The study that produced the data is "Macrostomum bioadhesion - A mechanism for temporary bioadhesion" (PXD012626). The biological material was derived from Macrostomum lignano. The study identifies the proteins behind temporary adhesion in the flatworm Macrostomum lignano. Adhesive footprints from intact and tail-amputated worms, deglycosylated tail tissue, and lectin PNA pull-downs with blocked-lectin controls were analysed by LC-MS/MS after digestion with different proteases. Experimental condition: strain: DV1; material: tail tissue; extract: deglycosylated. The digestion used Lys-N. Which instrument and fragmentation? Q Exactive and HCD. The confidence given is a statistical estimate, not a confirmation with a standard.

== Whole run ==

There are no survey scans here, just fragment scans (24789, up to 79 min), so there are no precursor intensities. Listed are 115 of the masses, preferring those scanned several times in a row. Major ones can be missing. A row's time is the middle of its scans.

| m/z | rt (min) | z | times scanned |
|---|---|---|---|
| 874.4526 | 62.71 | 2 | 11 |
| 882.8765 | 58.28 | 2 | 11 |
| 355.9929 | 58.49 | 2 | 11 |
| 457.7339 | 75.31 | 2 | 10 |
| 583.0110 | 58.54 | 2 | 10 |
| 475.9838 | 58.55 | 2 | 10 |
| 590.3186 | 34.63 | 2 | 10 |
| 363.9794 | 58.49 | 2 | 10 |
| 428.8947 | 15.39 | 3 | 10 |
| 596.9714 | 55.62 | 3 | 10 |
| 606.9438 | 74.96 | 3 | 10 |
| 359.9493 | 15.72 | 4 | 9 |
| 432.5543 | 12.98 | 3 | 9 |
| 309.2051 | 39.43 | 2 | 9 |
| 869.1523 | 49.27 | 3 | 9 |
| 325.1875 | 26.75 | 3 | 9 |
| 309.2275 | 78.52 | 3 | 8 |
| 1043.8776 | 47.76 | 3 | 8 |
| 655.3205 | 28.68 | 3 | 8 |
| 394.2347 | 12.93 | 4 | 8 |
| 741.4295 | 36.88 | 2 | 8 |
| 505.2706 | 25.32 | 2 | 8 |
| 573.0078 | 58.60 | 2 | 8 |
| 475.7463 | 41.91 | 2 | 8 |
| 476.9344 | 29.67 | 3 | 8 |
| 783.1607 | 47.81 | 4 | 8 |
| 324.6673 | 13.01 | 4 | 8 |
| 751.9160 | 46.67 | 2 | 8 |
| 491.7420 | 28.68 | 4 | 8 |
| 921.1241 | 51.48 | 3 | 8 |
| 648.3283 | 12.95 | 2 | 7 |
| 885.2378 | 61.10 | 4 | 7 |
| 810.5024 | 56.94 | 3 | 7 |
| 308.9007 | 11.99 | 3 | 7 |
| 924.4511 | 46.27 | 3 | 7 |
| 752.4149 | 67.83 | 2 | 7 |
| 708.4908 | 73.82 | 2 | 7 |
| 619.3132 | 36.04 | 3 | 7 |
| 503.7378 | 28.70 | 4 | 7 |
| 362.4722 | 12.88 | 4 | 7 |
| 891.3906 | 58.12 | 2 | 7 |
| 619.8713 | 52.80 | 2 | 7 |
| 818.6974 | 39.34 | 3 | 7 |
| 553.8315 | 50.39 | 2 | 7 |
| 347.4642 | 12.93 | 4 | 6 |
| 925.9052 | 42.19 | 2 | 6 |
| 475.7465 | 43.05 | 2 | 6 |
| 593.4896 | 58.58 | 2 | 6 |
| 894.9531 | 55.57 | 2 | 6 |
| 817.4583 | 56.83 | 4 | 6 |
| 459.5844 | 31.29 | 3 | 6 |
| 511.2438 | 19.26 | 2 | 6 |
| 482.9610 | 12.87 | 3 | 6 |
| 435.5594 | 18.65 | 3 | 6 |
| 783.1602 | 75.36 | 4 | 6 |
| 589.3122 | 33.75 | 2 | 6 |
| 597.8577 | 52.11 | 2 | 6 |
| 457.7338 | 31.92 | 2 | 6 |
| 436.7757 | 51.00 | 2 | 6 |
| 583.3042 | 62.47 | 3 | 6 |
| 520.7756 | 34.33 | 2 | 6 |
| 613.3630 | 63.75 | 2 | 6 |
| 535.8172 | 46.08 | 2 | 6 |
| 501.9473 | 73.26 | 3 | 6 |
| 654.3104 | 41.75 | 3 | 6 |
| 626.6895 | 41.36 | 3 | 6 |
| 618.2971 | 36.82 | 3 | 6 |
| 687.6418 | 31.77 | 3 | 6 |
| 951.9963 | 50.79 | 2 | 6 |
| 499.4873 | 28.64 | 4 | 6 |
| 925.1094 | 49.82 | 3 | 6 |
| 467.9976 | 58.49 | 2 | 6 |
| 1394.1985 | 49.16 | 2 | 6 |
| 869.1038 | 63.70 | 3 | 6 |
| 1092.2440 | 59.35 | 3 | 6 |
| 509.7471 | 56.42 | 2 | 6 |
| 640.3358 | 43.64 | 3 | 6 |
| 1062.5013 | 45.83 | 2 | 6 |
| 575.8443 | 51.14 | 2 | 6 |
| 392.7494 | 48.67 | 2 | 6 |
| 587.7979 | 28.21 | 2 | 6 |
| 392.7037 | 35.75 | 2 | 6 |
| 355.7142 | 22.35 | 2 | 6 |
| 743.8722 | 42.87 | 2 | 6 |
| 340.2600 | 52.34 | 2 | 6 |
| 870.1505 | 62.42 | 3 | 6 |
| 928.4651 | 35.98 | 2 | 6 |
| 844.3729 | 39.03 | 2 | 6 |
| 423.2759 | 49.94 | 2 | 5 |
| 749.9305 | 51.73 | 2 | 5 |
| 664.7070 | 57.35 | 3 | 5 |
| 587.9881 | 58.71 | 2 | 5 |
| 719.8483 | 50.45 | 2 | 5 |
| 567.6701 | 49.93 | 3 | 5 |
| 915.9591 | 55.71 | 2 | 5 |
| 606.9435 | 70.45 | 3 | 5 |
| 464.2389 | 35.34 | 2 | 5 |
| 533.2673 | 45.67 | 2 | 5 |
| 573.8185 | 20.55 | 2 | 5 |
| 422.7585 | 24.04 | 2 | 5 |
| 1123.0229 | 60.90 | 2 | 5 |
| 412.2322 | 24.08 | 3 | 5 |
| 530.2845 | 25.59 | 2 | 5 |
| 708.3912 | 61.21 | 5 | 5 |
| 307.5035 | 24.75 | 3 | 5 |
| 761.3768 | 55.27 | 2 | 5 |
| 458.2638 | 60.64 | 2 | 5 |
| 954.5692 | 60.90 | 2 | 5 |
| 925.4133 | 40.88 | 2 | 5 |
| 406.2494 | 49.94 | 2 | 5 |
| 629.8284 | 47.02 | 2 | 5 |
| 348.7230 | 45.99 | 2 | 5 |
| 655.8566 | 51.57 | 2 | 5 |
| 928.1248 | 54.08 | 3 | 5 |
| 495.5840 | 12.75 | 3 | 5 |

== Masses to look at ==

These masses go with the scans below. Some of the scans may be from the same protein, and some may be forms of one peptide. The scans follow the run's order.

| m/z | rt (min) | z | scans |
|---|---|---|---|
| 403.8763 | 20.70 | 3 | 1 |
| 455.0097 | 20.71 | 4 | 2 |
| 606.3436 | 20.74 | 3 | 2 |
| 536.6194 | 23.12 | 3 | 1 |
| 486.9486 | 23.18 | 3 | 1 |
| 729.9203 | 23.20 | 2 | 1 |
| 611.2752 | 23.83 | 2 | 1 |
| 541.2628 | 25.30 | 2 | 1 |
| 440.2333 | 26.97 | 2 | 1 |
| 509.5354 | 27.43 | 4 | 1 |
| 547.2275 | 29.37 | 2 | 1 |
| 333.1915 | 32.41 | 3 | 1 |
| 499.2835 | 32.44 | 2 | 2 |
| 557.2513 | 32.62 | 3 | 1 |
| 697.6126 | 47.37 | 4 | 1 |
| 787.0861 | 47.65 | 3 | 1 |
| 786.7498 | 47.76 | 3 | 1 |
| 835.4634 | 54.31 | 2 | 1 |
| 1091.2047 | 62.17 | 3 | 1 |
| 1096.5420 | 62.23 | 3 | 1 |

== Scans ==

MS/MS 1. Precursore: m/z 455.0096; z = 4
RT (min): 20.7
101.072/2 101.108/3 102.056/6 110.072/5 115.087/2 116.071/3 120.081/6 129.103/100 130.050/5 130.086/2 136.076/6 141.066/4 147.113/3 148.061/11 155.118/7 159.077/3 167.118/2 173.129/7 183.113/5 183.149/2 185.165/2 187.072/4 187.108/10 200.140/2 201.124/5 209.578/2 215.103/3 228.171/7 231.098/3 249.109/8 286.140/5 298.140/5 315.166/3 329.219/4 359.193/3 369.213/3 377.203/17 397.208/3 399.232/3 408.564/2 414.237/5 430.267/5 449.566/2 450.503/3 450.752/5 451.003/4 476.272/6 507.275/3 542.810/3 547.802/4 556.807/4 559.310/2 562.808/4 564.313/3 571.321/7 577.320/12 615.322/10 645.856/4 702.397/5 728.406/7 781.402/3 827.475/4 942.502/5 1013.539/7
Proposed sequence: KADVISREGGKVTVKTE (0.99)
Fragment annotation:
| m/z | ion |
|---|---|
| 377.203 | y3 |
| 577.320 | y5 |
| 148.061 | y1 |
| 249.109 | y2 |
| 571.321 | b11²⁺ |
| 1013.539 | b10 |
| 476.272 | y4 |
| 102.056 | immonium E |
| 130.050 | y1-H2O |
| 183.113 | b2-NH3 |
| 702.397 | y13²⁺ |
| 450.752 | parent-NH3⁴⁺ |
| 414.237 | b4 |
| 298.140 | b3-NH3 |
| 286.140 | ADV internal |
| 430.267 | TVKT internal |
| 329.219 | KVT internal |
| 451.003 | parent-NH3⁴⁺ isotope |
| 562.808 | b11-NH3²⁺ |
| 645.856 | y12²⁺ |
| 397.208 | b4-NH3 |
| 231.098 | y2-H2O |
| 507.275 | b10²⁺ |
| 359.193 | y3-H2O |
| 315.166 | b3 |
| 101.108 | a1 |
| 450.503 | parent-H2O⁴⁺ |
| 559.310 | y5-H2O |
| 200.140 | b2 |

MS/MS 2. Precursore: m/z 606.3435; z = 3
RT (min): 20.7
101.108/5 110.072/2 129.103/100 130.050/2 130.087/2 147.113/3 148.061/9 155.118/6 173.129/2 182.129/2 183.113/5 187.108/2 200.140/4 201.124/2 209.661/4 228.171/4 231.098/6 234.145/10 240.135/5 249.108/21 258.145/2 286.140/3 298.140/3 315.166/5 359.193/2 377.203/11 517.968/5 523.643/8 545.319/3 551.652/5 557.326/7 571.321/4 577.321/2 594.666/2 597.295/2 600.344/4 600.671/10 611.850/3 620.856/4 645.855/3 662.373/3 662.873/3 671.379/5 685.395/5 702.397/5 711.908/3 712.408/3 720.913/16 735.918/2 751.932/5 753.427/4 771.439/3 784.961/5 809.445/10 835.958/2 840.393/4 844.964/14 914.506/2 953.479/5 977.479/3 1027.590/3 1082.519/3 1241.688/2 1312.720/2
Same neutral mass as scan 1, at another charge and at about the same time. The peaks in common include scan 1's b3, b11²⁺, y1, y2, y3, y5, y12²⁺ and y13²⁺.
Proposed sequence: KADVISREGGKVTVKTE (0.99)
Fragment annotation:
| m/z | ion |
|---|---|
| 249.108 | y2 |
| 720.913 | b14²⁺ |
| 844.964 | y16²⁺ |
| 377.203 | y3 |
| 600.671 | parent-NH3³⁺ |
| 809.445 | y15²⁺ |
| 148.061 | y1 |
| 231.098 | y2-H2O |
| 751.932 | y14²⁺ |
| 702.397 | y13²⁺ |
| 671.379 | b13²⁺ |
| 784.961 | b15²⁺ |
| 101.108 | a1 |
| 315.166 | b3 |
| 183.113 | b2-NH3 |
| 600.344 | parent-H2O³⁺ |
| 200.140 | b2 |
| 228.171 | KV internal |
| 571.321 | b11²⁺ |
| 620.856 | b12²⁺ |
| 753.427 | b7-NH3 |
| 298.140 | b3-NH3 |
| 611.850 | b12-H2O²⁺ |
| 645.855 | y12²⁺ |
| 712.408 | b14-H2O²⁺ isotope |
| 711.908 | b14-H2O²⁺ |
| 662.873 | b13-H2O²⁺ isotope |
| 662.373 | b13-H2O²⁺ |
| 286.140 | ADV internal |
| 182.129 | b2-H2O |
| 173.129 | IS-CO internal |
| 577.321 | y5 |
| 130.050 | y1-H2O |
| 835.958 | y16-H2O²⁺ |
| 201.124 | IS internal |
| 359.193 | y3-H2O |

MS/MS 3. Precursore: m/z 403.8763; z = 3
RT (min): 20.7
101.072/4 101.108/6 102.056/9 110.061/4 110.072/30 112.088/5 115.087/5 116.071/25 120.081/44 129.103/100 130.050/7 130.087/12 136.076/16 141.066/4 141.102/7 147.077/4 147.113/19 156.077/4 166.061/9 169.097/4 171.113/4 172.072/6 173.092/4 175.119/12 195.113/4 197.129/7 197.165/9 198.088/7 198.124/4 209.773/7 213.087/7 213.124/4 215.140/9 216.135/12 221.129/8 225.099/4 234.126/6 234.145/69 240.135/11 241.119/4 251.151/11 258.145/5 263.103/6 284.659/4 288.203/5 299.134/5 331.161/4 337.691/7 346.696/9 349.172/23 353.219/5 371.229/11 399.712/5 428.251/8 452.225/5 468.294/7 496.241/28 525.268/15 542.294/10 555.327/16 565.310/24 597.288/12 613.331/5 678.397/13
Proposed sequence: KEIGNATFDSK (0.99)
Fragment annotation:
| m/z | ion |
|---|---|
| 129.103 | y1-H2O |
| 234.145 | y2 |
| 120.081 | immonium F |
| 496.241 | y4 |
| 349.172 | y3 |
| 147.113 | y1 |
| 525.268 | b5-NH3 |
| 130.087 | y1-NH3 |
| 216.135 | y2-H2O |
| 597.288 | y5 |
| 240.135 | b2-H2O |
| 371.229 | b3 |
| 542.294 | b5 |
| 102.056 | immonium E |
| 428.251 | b4 |
| 101.108 | a1 |
| 613.331 | b6 |
| 258.145 | b2 |
| 353.219 | b3-H2O |
| 241.119 | b2-NH3 |
| 331.161 | y3-H2O |

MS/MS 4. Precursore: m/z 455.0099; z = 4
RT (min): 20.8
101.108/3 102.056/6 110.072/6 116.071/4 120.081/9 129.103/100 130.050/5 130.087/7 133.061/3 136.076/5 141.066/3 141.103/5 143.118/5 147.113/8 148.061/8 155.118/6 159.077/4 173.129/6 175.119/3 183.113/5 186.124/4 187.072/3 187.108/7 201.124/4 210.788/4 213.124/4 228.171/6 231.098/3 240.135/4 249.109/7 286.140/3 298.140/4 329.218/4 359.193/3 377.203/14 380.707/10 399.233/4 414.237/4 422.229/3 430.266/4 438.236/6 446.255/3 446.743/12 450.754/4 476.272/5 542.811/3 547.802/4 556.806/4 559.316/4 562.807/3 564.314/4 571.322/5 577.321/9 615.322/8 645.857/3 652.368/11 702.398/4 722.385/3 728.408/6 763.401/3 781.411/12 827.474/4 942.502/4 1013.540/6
Same precursor as scan 1 and at about the same time. The peaks in common include scan 1's b11²⁺, y1, y2, y3, y4, y5, y12²⁺ and y13²⁺.
Proposed sequence: KADVISREGGKVTVKTE (0.99)
Fragment annotation:
| m/z | ion |
|---|---|
| 377.203 | y3 |
| 577.321 | y5 |
| 148.061 | y1 |
| 249.109 | y2 |
| 102.056 | immonium E |
| 1013.540 | b10 |
| 476.272 | y4 |
| 571.322 | b11²⁺ |
| 183.113 | b2-NH3 |
| 130.050 | y1-H2O |
| 298.140 | b3-NH3 |
| 702.398 | y13²⁺ |
| 414.237 | b4 |
| 450.754 | parent-NH3⁴⁺ |
| 430.266 | TVKT internal |
| 329.218 | KVT internal |
| 286.140 | ADV internal |
| 562.807 | b11-NH3²⁺ |
| 231.098 | y2-H2O |
| 101.108 | a1 |
| 359.193 | y3-H2O |
| 645.857 | y12²⁺ |

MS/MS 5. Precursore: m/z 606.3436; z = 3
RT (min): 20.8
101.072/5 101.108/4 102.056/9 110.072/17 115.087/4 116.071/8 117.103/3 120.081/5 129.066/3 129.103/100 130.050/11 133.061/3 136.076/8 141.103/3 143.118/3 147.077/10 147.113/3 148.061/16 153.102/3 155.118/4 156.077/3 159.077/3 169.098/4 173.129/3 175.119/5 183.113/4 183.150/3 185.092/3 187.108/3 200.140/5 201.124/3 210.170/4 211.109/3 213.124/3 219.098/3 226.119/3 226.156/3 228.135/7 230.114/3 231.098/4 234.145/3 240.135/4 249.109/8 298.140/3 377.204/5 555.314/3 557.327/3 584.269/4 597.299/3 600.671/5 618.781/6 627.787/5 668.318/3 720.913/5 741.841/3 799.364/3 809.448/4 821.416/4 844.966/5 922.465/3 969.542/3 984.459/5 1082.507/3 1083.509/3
The same precursor as scan 2 and at about the same time. Shared peaks include scan 2's b2, b14²⁺, y1, y2, y3, y15²⁺ and y16²⁺.
Proposed sequence: KADVISREGGKVTVKTE (0.90)
Fragment annotation:
| m/z | ion |
|---|---|
| 148.061 | y1 |
| 130.050 | y1-H2O |
| 102.056 | immonium E |
| 249.109 | y2 |
| 200.140 | b2 |
| 844.966 | y16²⁺ |
| 720.913 | b14²⁺ |
| 600.671 | parent-NH3³⁺ |
| 377.204 | y3 |
| 809.448 | y15²⁺ |
| 101.108 | a1 |
| 183.113 | b2-NH3 |
| 231.098 | y2-H2O |
| 298.140 | b3-NH3 |

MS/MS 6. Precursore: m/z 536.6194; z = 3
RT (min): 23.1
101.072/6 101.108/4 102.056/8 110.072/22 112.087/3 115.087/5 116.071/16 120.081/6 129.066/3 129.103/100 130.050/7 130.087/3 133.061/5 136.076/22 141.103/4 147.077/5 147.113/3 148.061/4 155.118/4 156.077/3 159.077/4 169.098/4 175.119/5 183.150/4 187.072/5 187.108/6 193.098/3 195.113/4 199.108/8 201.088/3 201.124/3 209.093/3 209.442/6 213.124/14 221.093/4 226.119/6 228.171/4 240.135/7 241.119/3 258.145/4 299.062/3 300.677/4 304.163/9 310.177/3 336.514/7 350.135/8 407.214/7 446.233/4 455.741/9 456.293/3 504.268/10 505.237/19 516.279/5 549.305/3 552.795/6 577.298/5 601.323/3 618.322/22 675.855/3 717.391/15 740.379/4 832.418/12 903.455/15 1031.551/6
Proposed sequence: KEGYVKADVISREGG (0.99)
Fragment annotation:
| m/z | ion |
|---|---|
| 136.076 | immonium Y |
| 618.322 | y6 |
| 505.237 | y5 |
| 903.455 | y9 |
| 717.391 | y7 |
| 832.418 | y8 |
| 102.056 | immonium E |
| 350.135 | EGY internal |
| 240.135 | b2-H2O |
| 1031.551 | y10 |
| 133.061 | y2 |
| 516.279 | y10²⁺ |
| 577.298 | b5 |
| 740.379 | y14²⁺ |
| 101.108 | a1 |
| 258.145 | b2 |
| 446.233 | b8²⁺ |
| 549.305 | a5 |
| 675.855 | y13²⁺ |
| 241.119 | b2-NH3 |
| 112.087 | immonium R-NH3 |
| 456.293 | VISR internal |

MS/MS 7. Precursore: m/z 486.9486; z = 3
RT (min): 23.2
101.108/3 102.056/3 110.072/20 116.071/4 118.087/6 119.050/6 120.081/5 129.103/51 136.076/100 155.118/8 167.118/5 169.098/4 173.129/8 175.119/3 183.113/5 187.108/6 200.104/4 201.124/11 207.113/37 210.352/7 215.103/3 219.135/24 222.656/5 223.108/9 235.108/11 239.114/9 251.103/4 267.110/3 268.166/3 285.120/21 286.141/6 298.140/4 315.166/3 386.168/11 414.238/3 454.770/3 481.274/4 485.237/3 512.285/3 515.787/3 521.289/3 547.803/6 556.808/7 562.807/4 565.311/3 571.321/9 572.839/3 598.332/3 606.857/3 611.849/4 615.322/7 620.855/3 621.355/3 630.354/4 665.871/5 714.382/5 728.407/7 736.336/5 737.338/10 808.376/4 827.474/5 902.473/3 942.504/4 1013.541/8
Against scan 2, the neutral mass is about 358.18 Da lighter. The peaks in common include that scan's b3, b11²⁺ and b12²⁺. Shifted by that mass, divided by the ion's charge: scan 2's y5 to 219.135 (y2 here), y14²⁺ to 572.839 (y11²⁺ here), y15²⁺ to 630.354 (y12²⁺ here), y16²⁺ to 665.871 (y13²⁺ here).
Proposed sequence: KADVISREGGKVTV (0.99)
Fragment annotation:
| m/z | ion |
|---|---|
| 219.135 | y2 |
| 201.124 | y2-H2O |
| 571.321 | b11²⁺ |
| 1013.541 | b10 |
| 118.087 | y1 |
| 286.141 | ADV internal |
| 183.113 | b2-NH3 |
| 827.474 | y8-H2O |
| 665.871 | y13²⁺ |
| 611.849 | b12-H2O²⁺ |
| 562.807 | b11-NH3²⁺ |
| 298.140 | b3-NH3 |
| 630.354 | y12²⁺ |
| 481.274 | parent-NH3³⁺ |
| 102.056 | immonium E |
| 414.238 | b4 |
| 101.108 | a1 |
| 621.355 | b12²⁺ isotope |
| 315.166 | b3 |
| 620.855 | b12²⁺ |
| 572.839 | y11²⁺ |

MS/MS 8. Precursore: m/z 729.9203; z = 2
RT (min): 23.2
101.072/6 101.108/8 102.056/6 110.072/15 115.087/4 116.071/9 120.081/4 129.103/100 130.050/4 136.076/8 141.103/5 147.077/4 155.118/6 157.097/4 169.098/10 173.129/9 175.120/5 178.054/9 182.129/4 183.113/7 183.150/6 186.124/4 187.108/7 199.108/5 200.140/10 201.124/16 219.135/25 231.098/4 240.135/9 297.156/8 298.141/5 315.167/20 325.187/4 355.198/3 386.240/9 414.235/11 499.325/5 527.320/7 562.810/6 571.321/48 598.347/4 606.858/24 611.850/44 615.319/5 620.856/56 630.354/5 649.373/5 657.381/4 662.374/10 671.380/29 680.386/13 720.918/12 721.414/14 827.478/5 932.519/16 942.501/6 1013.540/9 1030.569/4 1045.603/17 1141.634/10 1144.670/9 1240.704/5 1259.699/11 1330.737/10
The same neutral mass as scan 7, at another charge and at about the same time. The peaks in common include scan 7's b3, b4, b10, b11²⁺, b12²⁺, y2 and y12²⁺.
Proposed sequence: KADVISREGGKVTV (0.99)
Fragment annotation:
| m/z | ion |
|---|---|
| 620.856 | b12²⁺ |
| 571.321 | b11²⁺ |
| 611.850 | b12-H2O²⁺ |
| 671.380 | b13²⁺ |
| 219.135 | y2 |
| 315.167 | b3 |
| 1045.603 | y10 |
| 932.519 | y9 |
| 201.124 | y2-H2O |
| 721.414 | parent-H2O²⁺ isotope |
| 720.918 | parent-H2O²⁺ |
| 1259.699 | y12 |
| 414.235 | b4 |
| 200.140 | b2 |
| 1330.737 | y13 |
| 662.374 | b13-H2O²⁺ |
| 1141.634 | b11 |
| 1144.670 | y11 |
| 1013.540 | b10 |
| 386.240 | a4 |
| 297.156 | b3-H2O |
| 101.108 | a1 |
| 527.320 | b5 |
| 183.113 | b2-NH3 |
| 562.810 | b11-NH3²⁺ |
| 102.056 | immonium E |
| 827.478 | y8-H2O |
| 630.354 | y12²⁺ |
| 499.325 | a5 |
| 298.141 | b3-NH3 |
| 1240.704 | b12 |
| 182.129 | b2-H2O |
| 186.124 | GK internal |

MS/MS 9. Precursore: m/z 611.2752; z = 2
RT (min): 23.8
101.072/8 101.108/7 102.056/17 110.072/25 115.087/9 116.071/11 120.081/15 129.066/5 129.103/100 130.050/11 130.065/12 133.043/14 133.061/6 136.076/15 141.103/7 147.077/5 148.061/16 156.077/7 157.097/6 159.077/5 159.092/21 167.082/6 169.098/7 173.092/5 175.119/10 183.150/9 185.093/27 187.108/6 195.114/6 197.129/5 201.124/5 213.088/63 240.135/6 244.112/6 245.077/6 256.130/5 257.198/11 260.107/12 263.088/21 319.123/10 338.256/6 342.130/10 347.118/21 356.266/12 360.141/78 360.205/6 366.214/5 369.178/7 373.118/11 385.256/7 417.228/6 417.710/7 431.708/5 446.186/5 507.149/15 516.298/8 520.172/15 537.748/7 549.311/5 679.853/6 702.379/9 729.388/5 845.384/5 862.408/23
Proposed sequence: KKVC[Carbamidomethyl]WC[Carbamidomethyl]PDE (0.99)
Fragment annotation:
| m/z | ion |
|---|---|
| 360.141 | y3 |
| 862.408 | b6 |
| 159.092 | immonium W |
| 263.088 | y2 |
| 102.056 | immonium E |
| 148.061 | y1 |
| 507.149 | C[Carbamidomethyl]WC[Carbamidomethyl] internal |
| 520.172 | y4 |
| 133.043 | immonium C(cam) |
| 356.266 | b3 |
| 257.198 | b2 |
| 130.050 | y1-H2O |
| 373.118 | C[Carbamidomethyl]PD internal |
| 342.130 | y3-H2O |
| 702.379 | b5 |
| 516.298 | b4 |
| 101.108 | a1 |
| 537.748 | b8²⁺ |
| 338.256 | b3-H2O |
| 245.077 | y2-H2O |
| 845.384 | b6-NH3 |
| 431.708 | b6²⁺ |
| 446.186 | VC[Carbamidomethyl]W internal |

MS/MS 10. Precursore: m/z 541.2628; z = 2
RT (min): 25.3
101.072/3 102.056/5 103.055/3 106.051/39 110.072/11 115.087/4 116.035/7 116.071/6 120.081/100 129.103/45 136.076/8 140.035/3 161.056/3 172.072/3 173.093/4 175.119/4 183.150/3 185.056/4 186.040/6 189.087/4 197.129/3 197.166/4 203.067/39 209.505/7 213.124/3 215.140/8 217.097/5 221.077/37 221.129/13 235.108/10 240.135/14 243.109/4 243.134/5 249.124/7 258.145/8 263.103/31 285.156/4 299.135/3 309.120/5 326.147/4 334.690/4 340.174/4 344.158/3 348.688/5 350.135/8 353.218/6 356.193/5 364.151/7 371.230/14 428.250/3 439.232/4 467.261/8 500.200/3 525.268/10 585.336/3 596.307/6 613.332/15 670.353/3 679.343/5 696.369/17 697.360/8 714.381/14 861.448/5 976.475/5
Compared with scan 3, this peptide measures about 128.10 Da lighter. Shared peaks include that scan's b2, b3, b4 and b6. Moved by the same mass: scan 3's y2 to 106.051 (y1 here), y3 to 221.077 (y2 here).
Proposed sequence: KEIGNATFDS (0.99)
Fragment annotation:
| m/z | ion |
|---|---|
| 120.081 | immonium F |
| 203.067 | y2-H2O |
| 106.051 | y1 |
| 221.077 | y2 |
| 263.103 | FD internal |
| 696.369 | b7-H2O |
| 613.332 | b6 |
| 714.381 | b7 |
| 371.230 | b3 |
| 240.135 | b2-H2O |
| 221.129 | TF-CO internal |
| 235.108 | FD-CO internal |
| 525.268 | b5-NH3 |
| 350.135 | y3-H2O |
| 697.360 | b7-NH3 |
| 258.145 | b2 |
| 215.140 | EI-CO internal |
| 249.124 | TF internal |
| 364.151 | TFD internal |
| 353.218 | b3-H2O |
| 596.307 | b6-NH3 |
| 348.688 | b7-H2O²⁺ |
| 976.475 | b9 |
| 356.193 | IGNA internal |
| 102.056 | immonium E |
| 861.448 | b8 |
| 243.134 | EI internal |
| 173.093 | AT internal |
| 243.109 | GNA internal |
| 285.156 | IGN internal |
| 585.336 | a6 |
| 172.072 | GN internal |
| 428.250 | b4 |
| 344.158 | GNAT internal |

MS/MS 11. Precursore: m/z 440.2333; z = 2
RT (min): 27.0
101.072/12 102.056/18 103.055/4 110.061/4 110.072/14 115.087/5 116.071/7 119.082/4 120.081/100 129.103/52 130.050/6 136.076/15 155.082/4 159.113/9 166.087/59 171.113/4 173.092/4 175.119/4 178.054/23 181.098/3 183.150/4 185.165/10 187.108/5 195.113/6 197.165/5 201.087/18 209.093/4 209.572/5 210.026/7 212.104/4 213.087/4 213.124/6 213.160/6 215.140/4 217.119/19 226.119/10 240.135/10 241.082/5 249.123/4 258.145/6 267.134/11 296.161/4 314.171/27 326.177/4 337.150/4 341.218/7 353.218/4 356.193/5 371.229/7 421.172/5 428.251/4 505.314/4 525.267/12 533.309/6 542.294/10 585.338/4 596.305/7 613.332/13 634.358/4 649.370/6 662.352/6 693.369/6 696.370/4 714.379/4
Against scan 10, this peptide measures about 202.06 Da lighter. Shared peaks include scan 10's b2, b3, b4, b6 and b7.
Proposed sequence: KEIGNATF (0.99)
Fragment annotation:
| m/z | ion |
|---|---|
| 120.081 | immonium F |
| 166.087 | y1 |
| 102.056 | immonium E |
| 613.332 | b6 |
| 525.267 | b5-NH3 |
| 267.134 | y2 |
| 542.294 | b5 |
| 240.135 | b2-H2O |
| 371.229 | b3 |
| 596.305 | b6-NH3 |
| 258.145 | b2 |
| 356.193 | IGNA internal |
| 353.218 | b3-H2O |
| 714.379 | b7 |
| 428.251 | b4 |
| 585.338 | a6 |
| 249.123 | y2-H2O |
| 696.370 | b7-H2O |

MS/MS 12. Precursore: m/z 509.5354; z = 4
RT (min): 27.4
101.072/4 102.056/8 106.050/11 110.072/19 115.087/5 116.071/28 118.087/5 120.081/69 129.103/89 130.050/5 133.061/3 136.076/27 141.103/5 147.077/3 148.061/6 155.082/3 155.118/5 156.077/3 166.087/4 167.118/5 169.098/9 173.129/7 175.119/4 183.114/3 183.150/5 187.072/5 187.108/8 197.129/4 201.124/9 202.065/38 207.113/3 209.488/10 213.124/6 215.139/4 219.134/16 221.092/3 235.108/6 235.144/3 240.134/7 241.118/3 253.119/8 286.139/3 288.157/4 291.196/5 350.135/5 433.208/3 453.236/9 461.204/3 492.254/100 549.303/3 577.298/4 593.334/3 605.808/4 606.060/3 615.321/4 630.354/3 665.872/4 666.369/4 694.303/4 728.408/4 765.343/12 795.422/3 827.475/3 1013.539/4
Against scan 7, the neutral mass is about 576.29 Da heavier. Recurring here: scan 7's y1, y2, y12²⁺ and y13²⁺.
Proposed sequence: KEGYVKADVISREGGKVTV (0.90)
Fragment annotation:
| m/z | ion |
|---|---|
| 136.076 | immonium Y |
| 219.134 | y2 |
| 201.124 | y2-H2O |
| 102.056 | immonium E |
| 240.134 | b2-H2O |
| 118.087 | y1 |
| 666.369 | y13²⁺ isotope |
| 665.872 | y13²⁺ |
| 577.298 | b5 |
| 215.139 | y4-NH3²⁺ |
| 461.204 | b4-NH3 |
| 593.334 | y17³⁺ |
| 241.118 | b2-NH3 |
| 630.354 | y12²⁺ |
| 549.303 | a5 |
| 795.422 | b15²⁺ |
| 827.475 | y8-H2O |

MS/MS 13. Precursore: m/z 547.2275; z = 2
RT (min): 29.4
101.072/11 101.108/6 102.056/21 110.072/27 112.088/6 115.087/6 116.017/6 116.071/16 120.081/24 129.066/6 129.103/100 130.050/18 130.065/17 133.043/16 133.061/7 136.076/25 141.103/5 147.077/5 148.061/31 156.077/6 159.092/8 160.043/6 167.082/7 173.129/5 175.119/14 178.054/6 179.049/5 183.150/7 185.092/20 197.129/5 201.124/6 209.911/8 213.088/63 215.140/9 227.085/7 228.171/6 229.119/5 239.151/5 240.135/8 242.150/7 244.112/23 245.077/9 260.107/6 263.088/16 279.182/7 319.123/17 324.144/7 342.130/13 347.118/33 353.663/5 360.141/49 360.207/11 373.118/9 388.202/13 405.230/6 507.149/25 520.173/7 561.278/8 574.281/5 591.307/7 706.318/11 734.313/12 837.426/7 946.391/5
Relative to scan 9, this peptide measures about 128.10 Da lighter. Shared peaks include that scan's y1, y2, y3 and y4. Moved by the same mass: that scan's b3 to 228.171 (b2 here), b4 to 388.202 (b3 here), b5 to 574.281 (b4 here), b6 to 734.313 (b5 here).
Proposed sequence: KVC[Carbamidomethyl]WC[Carbamidomethyl]PDE (0.99)
Fragment annotation:
| m/z | ion |
|---|---|
| 360.141 | y3 |
| 148.061 | y1 |
| 507.149 | C[Carbamidomethyl]WC[Carbamidomethyl] internal |
| 102.056 | immonium E |
| 130.050 | y1-H2O |
| 263.088 | y2 |
| 133.043 | immonium C(cam) |
| 342.130 | y3-H2O |
| 388.202 | b3 |
| 734.313 | b5 |
| 360.207 | a3 |
| 706.318 | a5 |
| 373.118 | C[Carbamidomethyl]PD internal |
| 245.077 | y2-H2O |
| 159.092 | immonium W |
| 520.173 | y4 |
| 228.171 | b2 |
| 101.108 | a1 |
| 574.281 | b4 |
| 946.391 | b7 |

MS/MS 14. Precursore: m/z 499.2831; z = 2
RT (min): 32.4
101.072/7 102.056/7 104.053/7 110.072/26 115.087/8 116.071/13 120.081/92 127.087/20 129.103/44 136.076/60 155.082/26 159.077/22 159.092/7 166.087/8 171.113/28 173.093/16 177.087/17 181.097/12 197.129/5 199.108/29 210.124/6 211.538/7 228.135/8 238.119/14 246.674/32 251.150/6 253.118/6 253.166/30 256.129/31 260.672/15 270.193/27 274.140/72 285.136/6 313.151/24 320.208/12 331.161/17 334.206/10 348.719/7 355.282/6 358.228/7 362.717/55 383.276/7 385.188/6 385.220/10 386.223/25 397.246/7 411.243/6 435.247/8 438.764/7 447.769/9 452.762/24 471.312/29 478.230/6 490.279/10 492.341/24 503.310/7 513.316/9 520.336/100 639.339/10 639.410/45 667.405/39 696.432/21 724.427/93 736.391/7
Proposed sequence: IRIHFGPTG (0.99)
Fragment annotation:
| m/z | ion |
|---|---|
| 520.336 | b4 |
| 724.427 | b6 |
| 120.081 | immonium F |
| 274.140 | y3 |
| 362.717 | b6²⁺ |
| 639.410 | a5 |
| 667.405 | b5 |
| 256.129 | y3-H2O |
| 253.166 | b2-NH3 |
| 199.108 | PT internal |
| 171.113 | PT-CO internal |
| 270.193 | b2 |
| 110.072 | immonium H |
| 155.082 | GP internal |
| 313.151 | y4-H2O |
| 452.762 | b8-H2O²⁺ |
| 492.341 | a4 |
| 159.077 | y2-H2O |
| 696.432 | a6 |
| 127.087 | GP-CO internal |
| 331.161 | y4 |
| 177.087 | y2 |
| 260.672 | b4²⁺ |
| 181.097 | PT-H2O internal |
| 490.279 | parent-H2O²⁺ |
| 334.206 | b5²⁺ |
| 503.310 | b4-NH3 |
| 383.276 | b3 |
| 411.243 | b7²⁺ |
| 251.150 | IH internal |
| 478.230 | y5 |
| 355.282 | a3 |
| 285.136 | HF internal |

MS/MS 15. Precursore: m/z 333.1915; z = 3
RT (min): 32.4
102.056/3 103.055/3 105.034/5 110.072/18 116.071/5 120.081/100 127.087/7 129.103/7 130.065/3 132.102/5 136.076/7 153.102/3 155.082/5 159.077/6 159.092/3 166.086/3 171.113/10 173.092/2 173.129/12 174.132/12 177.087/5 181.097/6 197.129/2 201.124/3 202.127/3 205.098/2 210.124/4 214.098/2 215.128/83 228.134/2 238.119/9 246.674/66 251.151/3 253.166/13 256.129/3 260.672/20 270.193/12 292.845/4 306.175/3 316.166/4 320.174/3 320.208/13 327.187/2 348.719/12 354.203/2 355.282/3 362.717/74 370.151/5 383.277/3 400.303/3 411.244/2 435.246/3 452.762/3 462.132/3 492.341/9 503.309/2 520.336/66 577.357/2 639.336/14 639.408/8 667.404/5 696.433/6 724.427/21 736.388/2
Same neutral mass as scan 14, in a different charge state and at about the same time. Shared peaks include scan 14's b3, b4, b4²⁺, b5, b6, b6²⁺, b7²⁺ and y2.
Proposed sequence: IRIHFGPTG (0.99)
Fragment annotation:
| m/z | ion |
|---|---|
| 120.081 | immonium F |
| 362.717 | b6²⁺ |
| 520.336 | b4 |
| 724.427 | b6 |
| 260.672 | b4²⁺ |
| 110.072 | immonium H |
| 253.166 | b2-NH3 |
| 270.193 | b2 |
| 492.341 | a4 |
| 639.408 | a5 |
| 127.087 | b2-NH3²⁺ |
| 159.077 | y2-H2O |
| 696.433 | a6 |
| 177.087 | y2 |
| 667.404 | b5 |
| 155.082 | GP internal |
| 355.282 | a3 |
| 256.129 | y3-H2O |
| 452.762 | b8-H2O²⁺ |
| 251.151 | IH internal |
| 383.277 | b3 |
| 354.203 | b6-NH3²⁺ |
| 205.098 | FG internal |
| 327.187 | parent-H2O³⁺ |
| 503.309 | b4-NH3 |
| 411.244 | b7²⁺ |

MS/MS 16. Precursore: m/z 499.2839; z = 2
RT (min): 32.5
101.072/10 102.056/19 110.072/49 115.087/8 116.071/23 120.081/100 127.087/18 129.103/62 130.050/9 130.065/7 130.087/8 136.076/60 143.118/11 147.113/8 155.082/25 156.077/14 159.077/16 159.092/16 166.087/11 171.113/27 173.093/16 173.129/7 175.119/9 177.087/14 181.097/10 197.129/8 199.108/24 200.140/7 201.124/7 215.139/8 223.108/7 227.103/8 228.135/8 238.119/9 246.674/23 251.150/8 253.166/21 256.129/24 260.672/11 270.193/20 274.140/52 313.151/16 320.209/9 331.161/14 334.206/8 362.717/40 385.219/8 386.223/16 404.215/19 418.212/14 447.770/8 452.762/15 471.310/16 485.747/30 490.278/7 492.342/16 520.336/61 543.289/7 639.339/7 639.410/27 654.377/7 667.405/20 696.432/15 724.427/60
Same neutral mass as scan 15, in a different charge state and at about the same time. Recurring here: scan 15's b2, b4, b4²⁺, b5, b6, b6²⁺ and y2.
Proposed sequence: IRIHFGPTG (0.99)
Fragment annotation:
| m/z | ion |
|---|---|
| 120.081 | immonium F |
| 520.336 | b4 |
| 724.427 | b6 |
| 274.140 | y3 |
| 110.072 | immonium H |
| 362.717 | b6²⁺ |
| 171.113 | PT-CO internal |
| 639.410 | a5 |
| 155.082 | GP internal |
| 199.108 | PT internal |
| 256.129 | y3-H2O |
| 253.166 | b2-NH3 |
| 270.193 | b2 |
| 667.405 | b5 |
| 127.087 | GP-CO internal |
| 492.342 | a4 |
| 159.077 | y2-H2O |
| 313.151 | y4-H2O |
| 452.762 | b8-H2O²⁺ |
| 696.432 | a6 |
| 177.087 | y2 |
| 331.161 | y4 |
| 260.672 | b4²⁺ |
| 181.097 | PT-H2O internal |
| 334.206 | b5²⁺ |
| 251.150 | IH internal |
| 490.278 | parent-H2O²⁺ |

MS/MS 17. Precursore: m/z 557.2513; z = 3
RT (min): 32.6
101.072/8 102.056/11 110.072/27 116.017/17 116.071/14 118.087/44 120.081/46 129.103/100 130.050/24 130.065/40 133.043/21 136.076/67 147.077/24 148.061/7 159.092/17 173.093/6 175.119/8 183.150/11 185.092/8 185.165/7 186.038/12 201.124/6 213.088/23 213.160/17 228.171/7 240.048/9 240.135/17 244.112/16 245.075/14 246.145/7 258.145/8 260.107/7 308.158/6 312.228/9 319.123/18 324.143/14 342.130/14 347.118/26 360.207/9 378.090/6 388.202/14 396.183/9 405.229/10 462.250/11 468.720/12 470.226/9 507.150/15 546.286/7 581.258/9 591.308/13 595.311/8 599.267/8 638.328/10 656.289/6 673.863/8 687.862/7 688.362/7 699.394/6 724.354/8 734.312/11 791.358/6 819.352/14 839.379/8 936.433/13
Compared with scan 13, this peptide measures about 576.29 Da heavier. Recurring here: scan 13's b2, b3 and b5. Shifted by that mass: scan 13's y1 to 724.354 (y6 here), y2 to 839.379 (y7 here), y3 to 936.433 (y8 here).
Proposed sequence: KVC[Carbamidomethyl]WC[Carbamidomethyl]PDEKEGYV (0.99)
Fragment annotation:
| m/z | ion |
|---|---|
| 136.076 | immonium Y |
| 118.087 | y1 |
| 133.043 | immonium C(cam) |
| 159.092 | immonium W |
| 507.150 | C[Carbamidomethyl]WC[Carbamidomethyl] internal |
| 342.130 | PDE internal |
| 388.202 | b3 |
| 936.433 | y8 |
| 468.720 | y8²⁺ |
| 102.056 | immonium E |
| 734.312 | b5 |
| 360.207 | a3 |
| 470.226 | PDEK internal |
| 599.267 | PDEKE internal |
| 724.354 | y6 |
| 839.379 | y7 |
| 595.311 | y5 |
| 228.171 | b2 |
| 656.289 | PDEKEG internal |

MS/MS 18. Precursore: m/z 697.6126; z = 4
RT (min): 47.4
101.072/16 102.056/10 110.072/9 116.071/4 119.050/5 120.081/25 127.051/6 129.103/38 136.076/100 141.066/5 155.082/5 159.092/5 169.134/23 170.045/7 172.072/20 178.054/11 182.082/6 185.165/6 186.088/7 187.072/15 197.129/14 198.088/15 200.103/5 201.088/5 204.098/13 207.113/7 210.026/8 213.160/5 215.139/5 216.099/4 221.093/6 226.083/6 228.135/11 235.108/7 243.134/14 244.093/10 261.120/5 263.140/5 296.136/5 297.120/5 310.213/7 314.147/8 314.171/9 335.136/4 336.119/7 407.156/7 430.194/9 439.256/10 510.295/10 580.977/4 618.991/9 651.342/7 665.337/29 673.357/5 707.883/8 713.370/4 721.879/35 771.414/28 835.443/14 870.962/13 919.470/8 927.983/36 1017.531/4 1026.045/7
Proposed sequence: KDADKKGSLEEQIVQANPVLEAYGNA (0.90)
Fragment annotation:
| m/z | ion |
|---|---|
| 136.076 | immonium Y |
| 927.983 | b17²⁺ |
| 721.879 | b13²⁺ |
| 665.337 | b12²⁺ |
| 771.414 | b14²⁺ |
| 169.134 | PV-CO internal |
| 172.072 | GN internal |
| 101.072 | immonium Q |
| 187.072 | y2-NH3 |
| 835.443 | b15²⁺ |
| 243.134 | LE internal |
| 197.129 | PV internal |
| 204.098 | y2 |
| 870.962 | b16²⁺ |
| 228.135 | VQ internal |
| 244.093 | y3-NH3 |
| 510.295 | PVLEA internal |
| 439.256 | PVLE internal |
| 102.056 | immonium E |
| 618.991 | b17³⁺ |
| 314.171 | LEA internal |
| 430.194 | b4 |
| 919.470 | b17-NH3²⁺ |
| 314.147 | QAN internal |
| 1026.045 | b19²⁺ |
| 407.156 | y4-NH3 |
| 186.088 | y2-H2O |
| 310.213 | PVL internal |
| 235.108 | AY internal |
| 207.113 | AY-CO internal |
| 651.342 | b18³⁺ |
| 185.165 | IV-CO internal |
| 221.093 | YG internal |
| 201.088 | EA internal |
| 261.120 | y3 |
| 215.139 | LE-CO internal |
| 200.103 | QA internal |
| 213.160 | IV internal |
| 673.357 | PVLEAY internal |
| 713.370 | b13-NH3²⁺ |
| 1017.531 | b19-NH3²⁺ |
| 580.977 | b16³⁺ |
| 335.136 | YGN internal |

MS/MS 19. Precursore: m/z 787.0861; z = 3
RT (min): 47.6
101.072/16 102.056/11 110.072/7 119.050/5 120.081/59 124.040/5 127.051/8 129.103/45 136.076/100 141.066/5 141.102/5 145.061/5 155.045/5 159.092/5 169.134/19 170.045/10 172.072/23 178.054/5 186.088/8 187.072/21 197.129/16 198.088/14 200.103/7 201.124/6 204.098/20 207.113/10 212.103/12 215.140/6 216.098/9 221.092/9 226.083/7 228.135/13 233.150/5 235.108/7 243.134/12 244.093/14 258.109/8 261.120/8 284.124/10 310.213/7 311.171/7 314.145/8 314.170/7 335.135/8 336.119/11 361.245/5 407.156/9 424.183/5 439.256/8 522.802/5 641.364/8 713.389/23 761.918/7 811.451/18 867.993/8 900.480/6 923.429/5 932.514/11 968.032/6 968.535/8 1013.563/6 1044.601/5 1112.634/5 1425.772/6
Proposed sequence: KKGSLEEQIVQANPVLEAYGNA with an M+1 precursor (0.99)
Fragment annotation:
| m/z | ion |
|---|---|
| 136.076 | immonium Y |
| 129.103 | b2²⁺ |
| 172.072 | GN internal |
| 713.389 | b13²⁺ |
| 187.072 | y2-NH3 |
| 204.098 | y2 |
| 169.134 | PV-CO internal |
| 811.451 | b15²⁺ |
| 197.129 | PV internal |
| 101.072 | immonium Q |
| 244.093 | y3-NH3 |
| 228.135 | VQ internal |
| 243.134 | LE internal |
| 212.103 | NP internal |
| 102.056 | immonium E |
| 932.514 | b17²⁺ |
| 207.113 | AY-CO internal |
| 407.156 | y4-NH3 |
| 221.092 | YG internal |
| 127.051 | GS-H2O internal |
| 186.088 | y2-H2O |
| 314.145 | QAN internal |
| 335.135 | YGN internal |
| 968.535 | b18²⁺ isotope |
| 439.256 | PVLE internal |
| 867.993 | b16²⁺ |
| 261.120 | y3 |
| 258.109 | EQ internal |
| 761.918 | b14²⁺ |
| 311.171 | NPV internal |
| 314.170 | LEA internal |
| 310.213 | PVL internal |
| 200.103 | QA internal |
| 235.108 | AY internal |
| 1013.563 | b9 |
| 900.480 | b8 |
| 968.032 | b18²⁺ |
| 1425.772 | b13 |
| 201.124 | SL internal |
| 215.140 | LE-CO internal |
| 1112.634 | b10 |
| 424.183 | y4 |
| 145.061 | GS internal |

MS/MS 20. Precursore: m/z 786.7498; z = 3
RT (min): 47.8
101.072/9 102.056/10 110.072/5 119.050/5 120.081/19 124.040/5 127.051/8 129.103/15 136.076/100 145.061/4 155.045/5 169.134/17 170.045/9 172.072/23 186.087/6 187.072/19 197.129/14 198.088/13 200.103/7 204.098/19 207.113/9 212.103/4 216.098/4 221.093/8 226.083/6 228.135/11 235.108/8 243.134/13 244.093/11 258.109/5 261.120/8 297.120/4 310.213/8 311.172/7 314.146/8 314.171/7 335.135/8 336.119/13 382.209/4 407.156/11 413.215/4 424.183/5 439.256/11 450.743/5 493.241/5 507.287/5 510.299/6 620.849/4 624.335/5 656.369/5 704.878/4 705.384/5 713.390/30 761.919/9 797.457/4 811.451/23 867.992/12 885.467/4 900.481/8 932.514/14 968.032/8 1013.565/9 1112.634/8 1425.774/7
Against scan 18, the neutral mass is about 429.19 Da lighter. Shared peaks include scan 18's y2 and y3. Moved by the same mass, divided by the ion's charge: that scan's b12²⁺ to 450.743 (b8²⁺ here), b13²⁺ to 507.287 (b9²⁺ here), b15²⁺ to 620.849 (b11²⁺ here), b16²⁺ to 656.369 (b12²⁺ here), b17²⁺ to 713.390 (b13²⁺ here).
Proposed sequence: KKGSLEEQIVQANPVLEAYGNA (0.99)
Fragment annotation:
| m/z | ion |
|---|---|
| 136.076 | immonium Y |
| 713.390 | b13²⁺ |
| 811.451 | b15²⁺ |
| 172.072 | GN internal |
| 187.072 | y2-NH3 |
| 204.098 | y2 |
| 169.134 | PV-CO internal |
| 129.103 | b2²⁺ |
| 197.129 | PV internal |
| 932.514 | b17²⁺ |
| 243.134 | LE internal |
| 867.992 | b16²⁺ |
| 228.135 | VQ internal |
| 244.093 | y3-NH3 |
| 439.256 | PVLE internal |
| 407.156 | y4-NH3 |
| 102.056 | immonium E |
| 207.113 | AY-CO internal |
| 101.072 | immonium Q |
| 761.919 | b14²⁺ |
| 1013.565 | b9 |
| 261.120 | y3 |
| 314.146 | QAN internal |
| 968.032 | b18²⁺ |
| 127.051 | GS-H2O internal |
| 310.213 | PVL internal |
| 335.135 | YGN internal |
| 1112.634 | b10 |
| 221.093 | YG internal |
| 235.108 | AY internal |
| 900.481 | b8 |
| 1425.774 | b13 |
| 314.171 | LEA internal |
| 200.103 | QA internal |
| 311.172 | NPV internal |
| 186.087 | y2-H2O |
| 258.109 | EQ internal |
| 507.287 | b9²⁺ |
| 424.183 | y4 |
| 656.369 | b12²⁺ |
| 450.743 | b8²⁺ |
| 705.384 | b13-NH3²⁺ isotope |
| 413.215 | VQAN internal |
| 145.061 | GS internal |
| 704.878 | b13-NH3²⁺ |
| 382.209 | ANPV internal |
| 620.849 | b11²⁺ |
| 212.103 | NP internal |

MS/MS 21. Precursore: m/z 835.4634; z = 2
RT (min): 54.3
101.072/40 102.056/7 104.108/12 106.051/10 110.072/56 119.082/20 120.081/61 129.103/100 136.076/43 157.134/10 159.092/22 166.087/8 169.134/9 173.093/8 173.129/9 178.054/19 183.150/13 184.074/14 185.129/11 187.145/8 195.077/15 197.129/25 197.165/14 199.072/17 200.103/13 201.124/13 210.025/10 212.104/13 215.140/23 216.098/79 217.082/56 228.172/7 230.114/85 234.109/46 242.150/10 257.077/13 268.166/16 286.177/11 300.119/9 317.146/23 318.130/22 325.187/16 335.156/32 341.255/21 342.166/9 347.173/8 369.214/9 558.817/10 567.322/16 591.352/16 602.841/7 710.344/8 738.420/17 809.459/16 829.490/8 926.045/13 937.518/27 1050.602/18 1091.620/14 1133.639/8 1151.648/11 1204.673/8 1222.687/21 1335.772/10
Proposed sequence: KVISYFAQLTALTQS (0.99)
Fragment annotation:
| m/z | ion |
|---|---|
| 230.114 | TQ internal |
| 216.098 | y2-H2O |
| 120.081 | immonium F |
| 217.082 | y2-NH3 |
| 234.109 | y2 |
| 136.076 | immonium Y |
| 101.072 | immonium Q |
| 335.156 | y3 |
| 937.518 | b8 |
| 197.129 | LT-H2O internal |
| 317.146 | y3-H2O |
| 215.140 | LT internal |
| 318.130 | y3-NH3 |
| 341.255 | b3 |
| 1222.687 | b11 |
| 1050.602 | b9 |
| 738.420 | b6 |
| 268.166 | LTA-H2O internal |
| 809.459 | b7 |
| 591.352 | b5 |
| 567.322 | b10-H2O²⁺ |
| 201.124 | IS internal |
| 212.104 | TQ-H2O internal |
| 200.103 | AQ internal |
| 286.177 | LTA internal |
| 1151.648 | b10 |
| 185.129 | AL internal |
| 157.134 | AL-CO internal |
| 106.051 | y1 |
| 242.150 | QL internal |
| 1335.772 | b12 |
| 173.129 | IS-CO internal |
| 1204.673 | b11-H2O |
| 1133.639 | b10-H2O |
| 173.093 | TA internal |
| 187.145 | LT-CO internal |
| 347.173 | FAQ internal |
| 602.841 | b11-H2O²⁺ |
| 228.172 | b2 |

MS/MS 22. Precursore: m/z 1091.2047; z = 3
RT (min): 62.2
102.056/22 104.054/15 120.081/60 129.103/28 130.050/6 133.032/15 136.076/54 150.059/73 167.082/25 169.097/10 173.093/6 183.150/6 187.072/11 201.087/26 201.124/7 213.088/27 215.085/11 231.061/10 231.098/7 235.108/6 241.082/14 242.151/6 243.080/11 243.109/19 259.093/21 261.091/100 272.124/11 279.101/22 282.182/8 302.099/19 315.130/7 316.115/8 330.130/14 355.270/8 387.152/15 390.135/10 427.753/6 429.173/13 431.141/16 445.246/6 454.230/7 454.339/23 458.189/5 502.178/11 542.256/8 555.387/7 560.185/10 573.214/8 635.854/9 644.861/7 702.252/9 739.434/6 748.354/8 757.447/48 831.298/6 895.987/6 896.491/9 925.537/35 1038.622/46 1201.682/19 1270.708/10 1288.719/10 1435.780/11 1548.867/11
Proposed sequence: KLLVTSDPALYSFINQGELSIDGVDDAEEM with an M+2 precursor (0.90)
Fragment annotation:
| m/z | ion |
|---|---|
| 261.091 | y2-H2O |
| 150.059 | y1 |
| 120.081 | immonium F |
| 136.076 | immonium Y |
| 757.447 | b7 |
| 1038.622 | b10 |
| 925.537 | b9 |
| 213.088 | DP internal |
| 201.087 | AE internal |
| 454.339 | b4 |
| 279.101 | y2 |
| 102.056 | immonium E |
| 259.093 | EE internal |
| 1201.682 | b11 |
| 302.099 | DDA internal |
| 243.109 | NQ internal |
| 431.141 | DDAE internal |
| 387.152 | DGVD internal |
| 104.054 | immonium M |
| 241.082 | EE-H2O internal |
| 330.130 | VDD internal |
| 429.173 | NQGE internal |
| 187.072 | GE internal |
| 1548.867 | b14 |
| 272.124 | DGV internal |
| 1435.780 | b13 |
| 231.061 | DD internal |
| 1288.719 | b12 |
| 169.097 | PA internal |
| 1270.708 | b12-H2O |
| 390.135 | y3-H2O |
| 896.491 | b16²⁺ isotope |
| 635.854 | b12-H2O²⁺ |
| 282.182 | PAL internal |
| 355.270 | b3 |
| 316.115 | DAE internal |
| 315.130 | QGE internal |
| 644.861 | b12²⁺ |
| 555.387 | b5 |
| 231.098 | EE-CO internal |
| 201.124 | VT internal |
| 445.246 | PALY internal |
| 739.434 | b7-H2O |
| 895.987 | b16²⁺ |
| 173.093 | AE-CO internal |
| 235.108 | SF internal |
| 427.753 | b8²⁺ |

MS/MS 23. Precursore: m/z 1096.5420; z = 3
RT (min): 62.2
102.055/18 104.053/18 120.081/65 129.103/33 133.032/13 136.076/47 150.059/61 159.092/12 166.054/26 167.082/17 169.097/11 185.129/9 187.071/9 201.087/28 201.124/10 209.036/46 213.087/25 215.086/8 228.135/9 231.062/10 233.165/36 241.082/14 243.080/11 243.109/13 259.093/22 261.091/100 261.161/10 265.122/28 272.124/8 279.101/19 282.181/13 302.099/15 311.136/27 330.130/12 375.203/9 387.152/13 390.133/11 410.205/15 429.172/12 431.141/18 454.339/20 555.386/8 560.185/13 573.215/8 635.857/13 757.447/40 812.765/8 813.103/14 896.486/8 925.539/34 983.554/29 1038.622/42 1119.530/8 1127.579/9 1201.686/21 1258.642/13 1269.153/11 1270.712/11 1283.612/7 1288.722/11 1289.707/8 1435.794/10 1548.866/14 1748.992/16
Proposed sequence: KLLVTSDPALYSFINQGELSIDGVDDAEEM[Oxidation] with an M+2 precursor (0.75); KLLVTSDPALYSFIN[Deamidated]QGELSIDGVDDAEEM[Oxidation] with an M+1 precursor (0.10)
Fragment annotation (best match):
| m/z | ion |
|---|---|
| 120.081 | immonium F |
| 136.076 | immonium Y |
| 1038.622 | b10 |
| 757.447 | b7 |
| 925.539 | b9 |
| 166.054 | y1 |
| 1201.686 | b11 |
| 454.339 | b4 |
| 104.053 | immonium M |
| 431.141 | DDAE internal |
| 102.055 | immonium E |
| 302.099 | DDA internal |
| 1548.866 | b14 |
| 282.181 | PAL internal |
| 387.152 | DGVD internal |
| 635.857 | b12-H2O²⁺ |
| 330.130 | VDD internal |
| 429.172 | NQGE internal |
| 1288.722 | b12 |
| 1270.712 | b12-H2O |
| 1435.794 | b13 |
| 375.203 | FIN internal |
| 272.124 | DGV internal |
| 555.386 | b5 |

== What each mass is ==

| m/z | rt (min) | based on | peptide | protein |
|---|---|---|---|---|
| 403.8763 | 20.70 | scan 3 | KEIGNATFDSK | Myosin heavy chain (A0A267EE99) |
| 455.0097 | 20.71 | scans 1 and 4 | KADVISREGGKVTVKTE | Myosin heavy chain (A0A267EE99) |
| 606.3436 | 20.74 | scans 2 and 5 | KADVISREGGKVTVKTE | Myosin heavy chain (A0A267EE99) |
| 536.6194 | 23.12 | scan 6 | KEGYVKADVISREGG | Myosin heavy chain (A0A267EE99) |
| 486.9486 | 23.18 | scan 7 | KADVISREGGKVTV | Myosin heavy chain (A0A267EE99) |
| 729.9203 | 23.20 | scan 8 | KADVISREGGKVTV | Myosin heavy chain (A0A267EE99) |
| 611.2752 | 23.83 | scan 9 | KKVC[Carbamidomethyl]WC[Carbamidomethyl]PDE | Myosin heavy chain (A0A267EE99) |
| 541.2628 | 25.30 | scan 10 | KEIGNATFDS | Myosin heavy chain (A0A267EE99) |
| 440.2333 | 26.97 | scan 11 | KEIGNATF | Myosin heavy chain (A0A267EE99) |
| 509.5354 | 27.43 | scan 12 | KEGYVKADVISREGGKVTV | Myosin heavy chain (A0A267EE99) |
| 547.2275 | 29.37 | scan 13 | KVC[Carbamidomethyl]WC[Carbamidomethyl]PDE | Myosin heavy chain (A0A267EE99) |
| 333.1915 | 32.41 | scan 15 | IRIHFGPTG | Myosin heavy chain (A0A267EE99) |
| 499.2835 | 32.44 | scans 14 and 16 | IRIHFGPTG | Myosin heavy chain (A0A267EE99) |
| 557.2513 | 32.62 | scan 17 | KVC[Carbamidomethyl]WC[Carbamidomethyl]PDEKEGYV | Myosin heavy chain (A0A267EE99) |
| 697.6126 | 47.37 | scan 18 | KDADKKGSLEEQIVQANPVLEAYGNA | Myosin heavy chain (A0A267EE99) |
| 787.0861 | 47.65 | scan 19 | KKGSLEEQIVQANPVLEAYGNA with an M+1 precursor | Myosin heavy chain (A0A267EE99) |
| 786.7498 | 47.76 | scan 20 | KKGSLEEQIVQANPVLEAYGNA | Myosin heavy chain (A0A267EE99) |
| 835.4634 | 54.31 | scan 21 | KVISYFAQLTALTQS | Myosin heavy chain (A0A267EE99) |
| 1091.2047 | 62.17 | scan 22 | KLLVTSDPALYSFINQGELSIDGVDDAEEM with an M+2 precursor | Myosin heavy chain (A0A267EE99) |
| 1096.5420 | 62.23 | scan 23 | KLLVTSDPALYSFINQGELSIDGVDDAEEM[Oxidation] with an M+2 precursor (uncertain) | Myosin heavy chain (A0A267EE99) |

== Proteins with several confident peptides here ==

- Scans 1, 2, 3, 4, 5, 6, 7, 8, 9, 10, 11, 12, 13, 14, 15, 16, 17, 18, 19, 20, 21, 22 and 23: 15 peptides of Myosin heavy chain (BOX15_Mlig030327g1, A0A267EE99). These scans cover residues 23-63, 189-203, 209-234, 249-257 and 301-330 of its 1943 residues.